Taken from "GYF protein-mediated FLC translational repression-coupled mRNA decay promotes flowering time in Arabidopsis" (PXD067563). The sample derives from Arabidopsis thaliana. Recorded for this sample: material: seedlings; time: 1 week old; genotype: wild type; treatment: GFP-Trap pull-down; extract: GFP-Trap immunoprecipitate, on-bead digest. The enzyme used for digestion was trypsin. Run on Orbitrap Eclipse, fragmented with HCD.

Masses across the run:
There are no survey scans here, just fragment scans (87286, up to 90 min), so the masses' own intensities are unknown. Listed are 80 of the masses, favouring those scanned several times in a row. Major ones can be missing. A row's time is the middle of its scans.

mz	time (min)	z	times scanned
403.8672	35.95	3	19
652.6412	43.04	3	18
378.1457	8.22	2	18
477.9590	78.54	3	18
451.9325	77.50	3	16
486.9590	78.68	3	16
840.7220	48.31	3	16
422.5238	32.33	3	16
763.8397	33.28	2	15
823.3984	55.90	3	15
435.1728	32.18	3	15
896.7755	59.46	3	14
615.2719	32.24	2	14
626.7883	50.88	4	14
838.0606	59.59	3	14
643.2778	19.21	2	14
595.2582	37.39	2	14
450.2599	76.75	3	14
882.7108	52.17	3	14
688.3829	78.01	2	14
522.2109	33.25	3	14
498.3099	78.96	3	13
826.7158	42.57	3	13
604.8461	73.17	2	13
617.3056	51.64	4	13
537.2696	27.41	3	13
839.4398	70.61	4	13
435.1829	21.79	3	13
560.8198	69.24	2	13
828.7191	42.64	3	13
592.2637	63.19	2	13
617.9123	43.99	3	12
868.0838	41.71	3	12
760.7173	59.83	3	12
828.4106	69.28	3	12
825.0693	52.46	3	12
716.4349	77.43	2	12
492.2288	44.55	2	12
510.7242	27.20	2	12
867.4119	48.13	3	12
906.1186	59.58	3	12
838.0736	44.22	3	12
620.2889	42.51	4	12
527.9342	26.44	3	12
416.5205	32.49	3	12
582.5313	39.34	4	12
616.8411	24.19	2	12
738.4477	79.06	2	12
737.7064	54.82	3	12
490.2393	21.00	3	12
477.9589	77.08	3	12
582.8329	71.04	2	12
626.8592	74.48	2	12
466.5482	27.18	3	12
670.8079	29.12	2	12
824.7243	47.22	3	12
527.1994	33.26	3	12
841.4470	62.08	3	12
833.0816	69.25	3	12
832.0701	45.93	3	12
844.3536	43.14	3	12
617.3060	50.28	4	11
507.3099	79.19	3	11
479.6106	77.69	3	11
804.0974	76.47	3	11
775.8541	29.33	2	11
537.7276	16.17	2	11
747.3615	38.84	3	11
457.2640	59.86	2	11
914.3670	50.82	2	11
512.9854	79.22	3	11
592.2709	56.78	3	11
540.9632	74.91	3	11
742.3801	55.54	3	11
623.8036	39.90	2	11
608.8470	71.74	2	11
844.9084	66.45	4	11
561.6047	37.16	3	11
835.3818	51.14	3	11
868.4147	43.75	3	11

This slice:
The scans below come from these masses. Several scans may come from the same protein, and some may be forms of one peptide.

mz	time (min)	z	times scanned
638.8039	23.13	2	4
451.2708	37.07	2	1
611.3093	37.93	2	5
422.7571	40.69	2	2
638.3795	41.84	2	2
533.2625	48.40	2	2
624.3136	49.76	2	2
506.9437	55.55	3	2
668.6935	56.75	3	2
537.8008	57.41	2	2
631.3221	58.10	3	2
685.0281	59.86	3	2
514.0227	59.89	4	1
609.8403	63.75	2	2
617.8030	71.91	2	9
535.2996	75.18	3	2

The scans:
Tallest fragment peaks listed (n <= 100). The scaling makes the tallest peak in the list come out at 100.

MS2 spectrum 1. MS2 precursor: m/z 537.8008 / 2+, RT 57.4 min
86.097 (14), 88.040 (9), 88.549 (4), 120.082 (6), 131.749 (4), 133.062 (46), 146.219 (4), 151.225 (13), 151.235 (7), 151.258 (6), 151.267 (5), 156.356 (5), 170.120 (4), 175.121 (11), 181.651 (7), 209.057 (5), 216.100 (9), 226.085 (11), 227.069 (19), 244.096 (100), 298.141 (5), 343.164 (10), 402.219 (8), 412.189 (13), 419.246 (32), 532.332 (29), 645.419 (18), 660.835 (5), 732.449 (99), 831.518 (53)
Explained peaks: 175.121 y1, 419.246 y3, 532.332 y4, 645.419 y5, 732.449 y6, 831.518 y7, 244.096 b2, 343.164 b3, 402.219 y3-NH3, 226.085 b2-H2O, 227.069 b2-NH3, 412.189 b4-H2O, 88.040 a1, 216.100 a2, 86.097 immonium L/I, 120.082 immonium F
Suggested sequence: DQVSIIPFR
Assignment confidence: 99%
Source protein: Magnesium-chelatase subunit ChlD, chloroplastic (CHLD, Q9SJE1)

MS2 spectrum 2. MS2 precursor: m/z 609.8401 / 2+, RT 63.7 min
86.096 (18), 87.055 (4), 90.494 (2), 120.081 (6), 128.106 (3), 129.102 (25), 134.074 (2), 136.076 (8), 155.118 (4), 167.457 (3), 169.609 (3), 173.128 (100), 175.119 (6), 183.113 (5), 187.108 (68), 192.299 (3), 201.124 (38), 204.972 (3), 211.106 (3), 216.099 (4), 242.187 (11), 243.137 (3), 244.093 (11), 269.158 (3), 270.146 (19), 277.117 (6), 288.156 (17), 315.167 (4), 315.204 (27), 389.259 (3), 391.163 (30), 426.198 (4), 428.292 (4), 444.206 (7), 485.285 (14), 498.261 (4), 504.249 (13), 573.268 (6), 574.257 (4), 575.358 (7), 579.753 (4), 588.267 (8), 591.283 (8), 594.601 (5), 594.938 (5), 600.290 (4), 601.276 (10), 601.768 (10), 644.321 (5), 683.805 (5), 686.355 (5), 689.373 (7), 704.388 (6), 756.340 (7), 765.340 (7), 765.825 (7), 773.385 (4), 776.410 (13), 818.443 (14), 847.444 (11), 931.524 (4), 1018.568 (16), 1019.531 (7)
Explained peaks: 187.108 y2, 315.204 y3, 428.292 y4, 575.358 y5, 704.388 y6, 818.443 y7, 931.524 y8, 1018.568 y9, 201.124 b2, 288.156 b3, 644.321 b6, 183.113 b2-H2O, 270.146 b3-H2O, 498.261 b5-NH3, 773.385 b7-H2O, 173.128 a2, 216.099 internal NE-CO, 242.187 internal LK, 244.093 internal NE, 277.117 internal EF, 315.167 internal SIN, 389.259 internal FLK, 391.163 internal NEF, 504.249 internal INEF, 86.096 immonium L/I, 87.055 immonium N, 120.081 immonium F
Suggested sequence: SLSINEFLKPA
Assignment confidence: 99%
Source protein: RGG repeats nuclear RNA binding protein B (RGGB, O23593) (or a close relative)

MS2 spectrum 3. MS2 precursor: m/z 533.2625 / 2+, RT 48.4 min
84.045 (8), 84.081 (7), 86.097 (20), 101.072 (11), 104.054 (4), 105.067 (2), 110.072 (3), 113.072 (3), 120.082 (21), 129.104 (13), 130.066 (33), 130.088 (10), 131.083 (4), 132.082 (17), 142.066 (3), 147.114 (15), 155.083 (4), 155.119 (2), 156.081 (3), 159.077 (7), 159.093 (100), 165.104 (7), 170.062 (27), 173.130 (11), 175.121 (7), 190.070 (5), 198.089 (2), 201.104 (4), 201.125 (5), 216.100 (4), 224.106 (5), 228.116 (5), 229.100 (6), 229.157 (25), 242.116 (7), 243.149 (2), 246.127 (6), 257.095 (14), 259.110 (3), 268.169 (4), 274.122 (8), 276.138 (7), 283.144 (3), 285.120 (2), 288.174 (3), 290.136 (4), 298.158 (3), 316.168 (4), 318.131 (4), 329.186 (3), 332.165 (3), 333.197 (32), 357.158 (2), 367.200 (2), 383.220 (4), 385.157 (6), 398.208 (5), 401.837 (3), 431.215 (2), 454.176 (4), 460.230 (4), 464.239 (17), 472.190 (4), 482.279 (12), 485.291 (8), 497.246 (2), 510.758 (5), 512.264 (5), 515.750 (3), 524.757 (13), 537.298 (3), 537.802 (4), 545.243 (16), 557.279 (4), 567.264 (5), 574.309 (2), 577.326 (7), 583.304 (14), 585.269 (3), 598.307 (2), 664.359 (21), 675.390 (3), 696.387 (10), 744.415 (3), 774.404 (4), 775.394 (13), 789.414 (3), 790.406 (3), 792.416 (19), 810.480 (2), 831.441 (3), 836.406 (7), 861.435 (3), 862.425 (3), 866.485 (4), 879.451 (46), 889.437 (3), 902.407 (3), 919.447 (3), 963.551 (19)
Explained peaks: 147.114 y1, 333.197 y2, 464.239 y3, 577.326 y4, 664.359 y5, 792.416 y6, 879.451 y7, 274.122 b2, 129.104 y1-H2O, 130.088 y1-NH3, 316.168 y2-NH3, 774.404 y6-H2O, 775.394 y6-NH3, 861.435 y7-H2O, 862.425 y7-NH3, 385.157 b3-NH3, 472.190 b4-NH3, 585.269 b5-NH3, 902.407 b7-NH3, 246.127 a2, 524.757 prec-NH3++, 173.130 internal SL-CO, 198.089 internal SQ-H2O, 201.125 internal SL, 216.100 internal SQ, 290.136 internal MW-CO, 318.131 internal MW, 329.186 internal QSL, 431.215 internal LMW, 460.230 internal QSLM, 84.045 immonium Q-NH3, 84.081 immonium K-NH3, 86.097 immonium L/I, 101.072 immonium Q, 104.054 immonium M, 159.093 immonium W
Suggested sequence: WSQSLMWK
Assignment confidence: 99%
Source protein: Alpha-glucan phosphorylase 2, cytosolic (PHS2, Q9SD76)

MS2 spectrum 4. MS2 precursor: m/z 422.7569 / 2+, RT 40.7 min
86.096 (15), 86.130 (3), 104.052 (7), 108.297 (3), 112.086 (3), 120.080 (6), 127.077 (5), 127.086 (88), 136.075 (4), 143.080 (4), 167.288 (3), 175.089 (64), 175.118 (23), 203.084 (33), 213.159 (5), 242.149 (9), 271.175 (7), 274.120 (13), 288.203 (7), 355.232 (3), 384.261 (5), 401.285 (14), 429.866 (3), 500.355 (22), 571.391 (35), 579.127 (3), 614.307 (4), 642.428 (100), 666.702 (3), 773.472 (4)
Explained peaks: 175.118 y1, 288.203 y2, 401.285 y3, 500.355 y4, 571.391 y5, 642.428 y6, 773.472 y7, 203.084 b2, 274.120 b3, 271.175 y2-NH3, 384.261 y3-NH3, 175.089 a2, 143.080 internal AA, 213.159 internal VL, 242.149 internal AAV, 355.232 internal AAVL, 86.096 immonium L/I, 104.052 immonium M, 112.086 immonium R-NH3
Suggested sequence: AMAAVLLR
Assignment confidence: 99%
Source protein: Emb2734 (AXX17_At5g19740, A0A178UQ41)

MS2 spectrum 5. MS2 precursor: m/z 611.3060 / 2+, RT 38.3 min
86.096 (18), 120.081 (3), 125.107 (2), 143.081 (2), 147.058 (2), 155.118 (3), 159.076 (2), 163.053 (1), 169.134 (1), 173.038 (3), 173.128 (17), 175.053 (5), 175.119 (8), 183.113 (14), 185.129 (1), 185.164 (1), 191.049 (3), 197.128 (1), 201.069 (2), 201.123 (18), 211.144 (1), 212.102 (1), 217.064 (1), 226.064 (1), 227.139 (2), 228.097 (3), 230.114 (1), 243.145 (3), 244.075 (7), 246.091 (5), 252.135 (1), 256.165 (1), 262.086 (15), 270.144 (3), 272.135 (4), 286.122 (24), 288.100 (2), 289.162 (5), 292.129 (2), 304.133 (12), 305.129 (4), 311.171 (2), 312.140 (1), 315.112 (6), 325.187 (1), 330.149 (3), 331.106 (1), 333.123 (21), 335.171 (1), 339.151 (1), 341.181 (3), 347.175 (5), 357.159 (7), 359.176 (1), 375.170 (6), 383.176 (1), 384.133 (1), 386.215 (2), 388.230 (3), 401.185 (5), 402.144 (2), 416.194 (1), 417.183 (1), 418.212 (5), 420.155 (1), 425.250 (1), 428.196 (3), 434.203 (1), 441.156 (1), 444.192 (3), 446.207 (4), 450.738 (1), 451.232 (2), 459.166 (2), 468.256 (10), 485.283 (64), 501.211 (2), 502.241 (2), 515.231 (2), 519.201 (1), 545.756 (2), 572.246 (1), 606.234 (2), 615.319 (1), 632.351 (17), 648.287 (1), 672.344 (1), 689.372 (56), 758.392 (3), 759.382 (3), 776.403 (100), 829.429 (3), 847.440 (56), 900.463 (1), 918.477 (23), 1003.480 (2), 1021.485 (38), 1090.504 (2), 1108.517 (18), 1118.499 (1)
Explained peaks: 175.119 y1, 289.162 y2, 689.372 y5, 776.403 y6, 847.440 y7, 375.170 b3, 446.207 b4, 272.135 y2-NH3, 485.283 y4-H2O, 672.344 y5-NH3, 758.392 y6-H2O, 759.382 y6-NH3, 829.429 y7-H2O, 183.113 b2-CH4SO, 311.171 b3-CH4SO, 357.159 b3-H2O, 428.196 b4-H2O, 515.231 b5-H2O, 347.175 a3, 418.212 a4, 159.076 internal AS, 86.096 immonium L/I
Suggested sequence: M[+15.9949]VQASWTLNR
Assignment confidence: 75%
Could also be: none of these, 25%

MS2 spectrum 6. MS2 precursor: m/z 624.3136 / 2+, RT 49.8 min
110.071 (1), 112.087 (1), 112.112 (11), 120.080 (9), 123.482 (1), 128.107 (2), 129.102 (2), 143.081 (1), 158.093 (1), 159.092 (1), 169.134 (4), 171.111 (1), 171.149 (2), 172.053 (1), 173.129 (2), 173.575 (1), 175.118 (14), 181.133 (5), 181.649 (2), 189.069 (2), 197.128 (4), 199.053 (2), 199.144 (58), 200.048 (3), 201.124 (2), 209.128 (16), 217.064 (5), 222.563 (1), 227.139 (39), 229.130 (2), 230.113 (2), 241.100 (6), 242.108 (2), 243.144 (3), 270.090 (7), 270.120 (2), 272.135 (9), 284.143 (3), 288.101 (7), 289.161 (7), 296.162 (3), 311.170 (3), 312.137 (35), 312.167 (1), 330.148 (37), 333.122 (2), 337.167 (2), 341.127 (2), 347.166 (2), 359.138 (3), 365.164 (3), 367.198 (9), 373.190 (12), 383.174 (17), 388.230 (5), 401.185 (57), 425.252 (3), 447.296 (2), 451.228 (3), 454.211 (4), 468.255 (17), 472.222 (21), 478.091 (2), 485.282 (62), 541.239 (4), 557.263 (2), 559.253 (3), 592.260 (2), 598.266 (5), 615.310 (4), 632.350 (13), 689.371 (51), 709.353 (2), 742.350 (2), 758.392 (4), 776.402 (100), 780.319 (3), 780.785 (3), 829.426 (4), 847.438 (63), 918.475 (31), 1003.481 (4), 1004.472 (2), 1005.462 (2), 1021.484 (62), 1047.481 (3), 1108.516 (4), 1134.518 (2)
Explained peaks: 175.118 y1, 289.161 y2, 689.371 y5, 776.402 y6, 847.438 y7, 401.185 b3, 472.222 b4, 559.253 b5, 158.093 y1-NH3, 272.135 y2-NH3, 485.282 y4-H2O, 758.392 y6-H2O, 829.426 y7-H2O, 383.174 b3-H2O, 454.211 b4-H2O, 541.239 b5-H2O, 373.190 a3, 615.310 prec-H2O++, 112.087 immonium R-NH3, 159.092 immonium W
Suggested sequence: [+42.0106]-MVQASWTLNR
Assignment confidence: 75%
Could also be: none of these, 25%

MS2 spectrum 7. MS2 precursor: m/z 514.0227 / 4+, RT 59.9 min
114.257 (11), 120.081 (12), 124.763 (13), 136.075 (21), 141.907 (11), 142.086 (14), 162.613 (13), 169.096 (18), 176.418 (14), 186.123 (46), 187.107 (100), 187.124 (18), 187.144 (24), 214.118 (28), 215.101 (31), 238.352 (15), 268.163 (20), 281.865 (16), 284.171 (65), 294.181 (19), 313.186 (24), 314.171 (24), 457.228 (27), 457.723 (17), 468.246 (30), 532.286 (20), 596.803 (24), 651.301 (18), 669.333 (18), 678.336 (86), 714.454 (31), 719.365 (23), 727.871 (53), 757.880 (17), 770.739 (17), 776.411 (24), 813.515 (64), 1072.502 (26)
Explained peaks: 284.171 y2, 532.286 y9++, 596.803 y10++, 678.336 y11++, 727.871 y12++, 215.101 b2, 314.171 b3, 669.333 y11-H2O++, 719.365 y12-NH3++, 468.246 b5-H2O, 187.107 a2, 136.075 immonium Y
Suggested sequence: DVVATIVYEIRPNPSDHK
Assignment confidence: 90%
Source protein: PITH domain-containing protein (At2g25950, A0A178VUE6)

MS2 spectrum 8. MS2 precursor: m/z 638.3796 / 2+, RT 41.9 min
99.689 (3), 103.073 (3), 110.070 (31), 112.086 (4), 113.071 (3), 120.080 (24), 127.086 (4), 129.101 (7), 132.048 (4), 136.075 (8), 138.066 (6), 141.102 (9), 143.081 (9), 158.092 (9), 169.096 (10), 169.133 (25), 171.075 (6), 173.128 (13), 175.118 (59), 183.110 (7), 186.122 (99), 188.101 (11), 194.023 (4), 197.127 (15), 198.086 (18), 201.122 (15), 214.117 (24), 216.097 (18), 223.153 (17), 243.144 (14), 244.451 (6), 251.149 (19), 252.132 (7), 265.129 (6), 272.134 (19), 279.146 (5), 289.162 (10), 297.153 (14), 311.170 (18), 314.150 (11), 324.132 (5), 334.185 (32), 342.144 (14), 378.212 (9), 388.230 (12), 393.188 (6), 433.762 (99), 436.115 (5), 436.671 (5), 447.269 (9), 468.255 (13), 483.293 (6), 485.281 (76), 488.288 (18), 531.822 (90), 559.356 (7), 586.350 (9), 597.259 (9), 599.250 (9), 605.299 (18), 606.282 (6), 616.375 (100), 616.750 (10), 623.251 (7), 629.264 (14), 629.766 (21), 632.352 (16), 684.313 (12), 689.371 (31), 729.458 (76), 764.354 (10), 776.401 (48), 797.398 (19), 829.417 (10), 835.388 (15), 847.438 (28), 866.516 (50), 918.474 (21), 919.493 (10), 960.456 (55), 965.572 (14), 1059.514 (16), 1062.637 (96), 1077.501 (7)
Explained peaks: 175.118 y1, 559.356 y5, 616.375 y6, 729.458 y7, 866.516 y8, 433.762 y8++, 483.293 y9++, 1062.637 y10, 531.822 y10++, 214.117 b2, 311.170 b3, 158.092 y1-NH3, 186.122 a2, 169.133 internal VP-CO, 197.127 internal VP, 198.086 internal GGT-H2O, 216.097 internal GGT, 223.153 internal HI-CO, 251.149 internal HI, 334.185 internal PVH, 447.269 internal PVHI, 110.070 immonium H, 112.086 immonium R-NH3
Suggested sequence: NVPVHIGGTLIR
Assignment confidence: 99%
Source protein: Putative 4-hydroxy-4-methyl-2-oxoglutarate aldolase 3 (At5g56260, Q9FH13)

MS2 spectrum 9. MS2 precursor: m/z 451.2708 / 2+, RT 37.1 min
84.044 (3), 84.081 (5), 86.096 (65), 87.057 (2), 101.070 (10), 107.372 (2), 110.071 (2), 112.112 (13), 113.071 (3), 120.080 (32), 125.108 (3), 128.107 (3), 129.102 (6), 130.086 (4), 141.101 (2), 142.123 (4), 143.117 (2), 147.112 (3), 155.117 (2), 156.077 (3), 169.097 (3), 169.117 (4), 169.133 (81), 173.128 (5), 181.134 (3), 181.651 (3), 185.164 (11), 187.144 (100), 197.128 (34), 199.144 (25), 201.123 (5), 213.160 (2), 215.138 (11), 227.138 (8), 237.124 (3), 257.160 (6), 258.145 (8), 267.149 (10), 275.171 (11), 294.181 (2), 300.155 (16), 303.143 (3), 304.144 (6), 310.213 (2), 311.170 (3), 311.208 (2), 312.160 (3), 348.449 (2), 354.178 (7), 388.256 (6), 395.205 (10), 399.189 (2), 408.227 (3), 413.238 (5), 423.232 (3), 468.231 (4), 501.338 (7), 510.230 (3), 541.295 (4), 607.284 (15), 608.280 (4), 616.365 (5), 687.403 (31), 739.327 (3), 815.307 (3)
Explained peaks: 147.112 y1, 275.171 y2, 388.256 y3, 501.338 y4, 616.365 y5, 687.403 y6, 215.138 b2, 129.102 y1-H2O, 130.086 y1-NH3, 257.160 y2-H2O, 258.145 y2-NH3, 197.128 b2-H2O, 187.144 a2, 300.155 internal IAD, 413.238 internal IADI, 84.044 immonium Q-NH3, 84.081 immonium K-NH3, 86.096 immonium L/I, 101.070 immonium Q
Suggested sequence: TIADIIQK
Assignment confidence: 99%
Source protein: UDP-glycosyltransferase 74F2 (UGT74F2, O22822)

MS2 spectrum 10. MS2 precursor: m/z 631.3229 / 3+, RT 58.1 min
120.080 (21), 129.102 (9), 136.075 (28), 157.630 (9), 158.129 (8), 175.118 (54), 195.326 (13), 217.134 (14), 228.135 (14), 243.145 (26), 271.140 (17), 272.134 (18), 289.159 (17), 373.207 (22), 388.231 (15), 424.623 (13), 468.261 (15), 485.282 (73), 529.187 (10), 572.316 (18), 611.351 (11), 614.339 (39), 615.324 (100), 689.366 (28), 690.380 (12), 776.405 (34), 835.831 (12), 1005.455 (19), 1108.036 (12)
Explained peaks: none
Suggested sequence: unassigned

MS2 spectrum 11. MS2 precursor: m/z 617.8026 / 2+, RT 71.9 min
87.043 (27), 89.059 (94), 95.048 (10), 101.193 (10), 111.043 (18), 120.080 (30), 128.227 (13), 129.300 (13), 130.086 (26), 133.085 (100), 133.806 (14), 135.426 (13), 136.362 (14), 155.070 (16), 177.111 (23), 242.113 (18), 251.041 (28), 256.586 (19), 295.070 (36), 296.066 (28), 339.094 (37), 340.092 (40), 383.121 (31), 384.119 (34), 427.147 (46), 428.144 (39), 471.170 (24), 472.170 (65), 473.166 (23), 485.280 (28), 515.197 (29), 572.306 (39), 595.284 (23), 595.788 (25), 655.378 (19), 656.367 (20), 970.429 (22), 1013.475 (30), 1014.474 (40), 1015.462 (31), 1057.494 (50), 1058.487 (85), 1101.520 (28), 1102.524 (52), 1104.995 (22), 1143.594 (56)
Explained peaks: none
Suggested sequence: no reliable match

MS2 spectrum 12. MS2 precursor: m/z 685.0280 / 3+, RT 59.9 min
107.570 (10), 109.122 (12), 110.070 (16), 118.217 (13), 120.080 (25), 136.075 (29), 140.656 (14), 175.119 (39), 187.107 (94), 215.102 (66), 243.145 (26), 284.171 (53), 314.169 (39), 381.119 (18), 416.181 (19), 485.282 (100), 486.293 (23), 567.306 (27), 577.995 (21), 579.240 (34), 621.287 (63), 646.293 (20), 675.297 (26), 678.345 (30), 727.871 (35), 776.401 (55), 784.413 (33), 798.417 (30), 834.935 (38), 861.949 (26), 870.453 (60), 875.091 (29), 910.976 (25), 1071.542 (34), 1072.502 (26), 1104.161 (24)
The same neutral mass as scan 7, in a different charge state and at about the same time. Recurring here: that scan's b2, b3, y2 and y12++.
Explained peaks: 284.171 y2, 727.871 y12++, 834.935 y14++, 870.453 y15++, 215.102 b2, 314.169 b3, 861.949 y15-NH3++, 910.976 y16-H2O++, 187.107 a2, 110.070 immonium H, 136.075 immonium Y
Suggested sequence: DVVATIVYEIRPNPSDHK
Assignment confidence: 90%
Source protein: PITH domain-containing protein (At2g25950, A0A178VUE6)

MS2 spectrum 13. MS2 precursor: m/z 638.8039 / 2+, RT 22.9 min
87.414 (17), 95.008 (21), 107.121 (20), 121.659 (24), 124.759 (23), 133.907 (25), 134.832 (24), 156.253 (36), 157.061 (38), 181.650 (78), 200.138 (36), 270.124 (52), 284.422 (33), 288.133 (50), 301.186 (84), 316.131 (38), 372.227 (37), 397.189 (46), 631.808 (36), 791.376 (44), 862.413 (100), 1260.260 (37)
Explained peaks: none
Suggested sequence: unknown

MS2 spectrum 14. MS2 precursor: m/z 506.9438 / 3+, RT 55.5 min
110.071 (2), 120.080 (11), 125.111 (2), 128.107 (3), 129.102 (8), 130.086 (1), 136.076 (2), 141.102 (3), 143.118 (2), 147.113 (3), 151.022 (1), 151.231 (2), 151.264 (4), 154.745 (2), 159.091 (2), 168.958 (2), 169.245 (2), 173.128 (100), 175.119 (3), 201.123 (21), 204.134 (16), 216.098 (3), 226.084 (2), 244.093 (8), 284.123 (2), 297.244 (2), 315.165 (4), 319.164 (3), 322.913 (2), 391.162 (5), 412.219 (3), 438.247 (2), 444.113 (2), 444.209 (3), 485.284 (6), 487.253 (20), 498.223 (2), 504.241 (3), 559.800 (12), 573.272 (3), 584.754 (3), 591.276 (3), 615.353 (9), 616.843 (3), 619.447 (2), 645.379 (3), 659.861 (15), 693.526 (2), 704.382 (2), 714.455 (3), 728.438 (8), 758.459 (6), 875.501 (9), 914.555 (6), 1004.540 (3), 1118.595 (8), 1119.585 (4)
Relative to scan 2, the neutral mass is about 300.14 Da heavier. Shared peaks include scan 2's b2. Moved by the same mass: scan 2's y2 to 487.253 (y5 here), y3 to 615.353 (y6 here), y4 to 728.438 (y7 here), y5 to 875.501 (y8 here), y6 to 1004.540 (y9 here).
Explained peaks: 147.113 y1, 204.134 y2, 319.164 y3, 487.253 y5, 615.353 y6, 728.438 y7, 875.501 y8, 438.247 y8++, 1004.540 y9, 1118.595 y10, 559.800 y10++, 659.861 y12++, 201.123 b2, 129.102 y1-H2O, 130.086 y1-NH3, 173.128 a2, 216.098 internal NE-CO, 226.084 internal NE-H2O, 244.093 internal NE, 284.123 internal PAD, 315.165 internal SIN, 391.162 internal NEF, 412.219 internal KPAD, 444.209 internal SINE, 120.080 immonium F
Suggested sequence: SLSINEFLKPADGK
Assignment confidence: 99%
Source protein: RGG repeats nuclear RNA binding protein B (RGGB, O23593) (or a close relative)

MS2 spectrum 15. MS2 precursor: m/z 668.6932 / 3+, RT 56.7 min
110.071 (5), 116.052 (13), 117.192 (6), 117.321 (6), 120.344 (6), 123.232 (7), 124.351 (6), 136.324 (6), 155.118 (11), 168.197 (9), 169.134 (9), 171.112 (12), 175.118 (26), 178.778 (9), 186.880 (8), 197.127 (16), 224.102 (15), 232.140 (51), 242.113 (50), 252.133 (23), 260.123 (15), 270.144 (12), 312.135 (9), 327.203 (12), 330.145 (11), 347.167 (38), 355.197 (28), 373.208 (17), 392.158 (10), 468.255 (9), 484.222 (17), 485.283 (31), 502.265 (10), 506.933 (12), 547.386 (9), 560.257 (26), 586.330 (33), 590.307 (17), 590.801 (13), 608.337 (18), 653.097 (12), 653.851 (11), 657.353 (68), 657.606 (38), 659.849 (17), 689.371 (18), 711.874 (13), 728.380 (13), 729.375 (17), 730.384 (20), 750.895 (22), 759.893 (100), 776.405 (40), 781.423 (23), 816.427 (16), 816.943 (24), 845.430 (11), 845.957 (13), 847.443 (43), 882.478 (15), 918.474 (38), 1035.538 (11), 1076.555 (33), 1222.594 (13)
Explained peaks: 175.118 y1, 232.140 y2, 347.167 y3, 484.222 y4, 781.423 y7, 882.478 y8, 1076.555 y10, 759.893 y14++, 816.427 y15++, 260.123 b3, 373.208 b4, 330.145 y3-NH3, 750.895 y14-H2O++, 242.113 b3-H2O, 355.197 b4-H2O, 110.071 immonium H
Suggested sequence: ASTIIPTMIGHTIAIHN[+0.9840]GR
Assignment confidence: 99%
Source protein: Small ribosomal subunit protein uS19c (rps19, P56808)

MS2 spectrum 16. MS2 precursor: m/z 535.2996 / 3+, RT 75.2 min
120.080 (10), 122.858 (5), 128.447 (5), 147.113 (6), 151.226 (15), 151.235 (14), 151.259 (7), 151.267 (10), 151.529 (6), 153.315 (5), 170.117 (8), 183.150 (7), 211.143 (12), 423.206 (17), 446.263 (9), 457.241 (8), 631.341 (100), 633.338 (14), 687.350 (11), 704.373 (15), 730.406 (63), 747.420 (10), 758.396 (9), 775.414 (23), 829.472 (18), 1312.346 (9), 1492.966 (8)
Explained peaks: 147.113 y1, 446.263 y4, 631.341 y6, 730.406 y7, 829.472 y8, 423.206 b3, 633.338 b5, 704.373 b6, 775.414 b7, 687.350 b6-NH3, 758.396 b7-NH3, 747.420 a7, 183.150 internal PL-CO, 211.143 internal PL, 120.080 immonium F
Suggested sequence: QFFPLAAVVGQEGIK
Assignment confidence: 99%
Source protein: Magnesium-chelatase subunit ChlD, chloroplastic (CHLD, Q9SJE1)

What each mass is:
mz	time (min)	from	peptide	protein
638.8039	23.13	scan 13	unknown	-
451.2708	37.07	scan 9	TIADIIQK	UGT74F2
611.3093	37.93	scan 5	M[+15.9949]VQASWTLNR (uncertain)	-
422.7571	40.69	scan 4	AMAAVLLR	Emb2734 (A0A178UQ41)
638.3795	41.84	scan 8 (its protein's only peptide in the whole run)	NVPVHIGGTLIR	At5g56260 (rests on one peptide)
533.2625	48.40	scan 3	WSQSLMWK	PHS2
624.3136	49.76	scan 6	[+42.0106]-MVQASWTLNR (uncertain)	-
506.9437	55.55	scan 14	SLSINEFLKPADGK	RGGB (or a close relative)
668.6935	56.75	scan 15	ASTIIPTMIGHTIAIHN[+0.9840]GR	rps19
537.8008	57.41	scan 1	DQVSIIPFR	CHLD
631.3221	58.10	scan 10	unknown	-
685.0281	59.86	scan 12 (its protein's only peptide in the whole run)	DVVATIVYEIRPNPSDHK	PITH domain-containing protein (A0A178VUE6) (rests on one peptide)
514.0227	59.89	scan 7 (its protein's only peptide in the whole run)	DVVATIVYEIRPNPSDHK	PITH domain-containing protein (A0A178VUE6) (rests on one peptide)
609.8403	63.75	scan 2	SLSINEFLKPA	RGGB (or a close relative)
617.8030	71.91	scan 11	unknown	-
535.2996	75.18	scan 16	QFFPLAAVVGQEGIK	CHLD

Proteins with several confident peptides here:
- Scans 1 and 16: 2 peptides of Magnesium-chelatase subunit ChlD, chloroplastic (CHLD, Q9SJE1). These scans cover residues 81-95 and 593-601 of its 760 residues.
- Scans 2 and 14: 2 peptides of RGG repeats nuclear RNA binding protein B (RGGB, O23593). These scans cover residues 285-298 of its 360 residues. Each could also come from a close relative.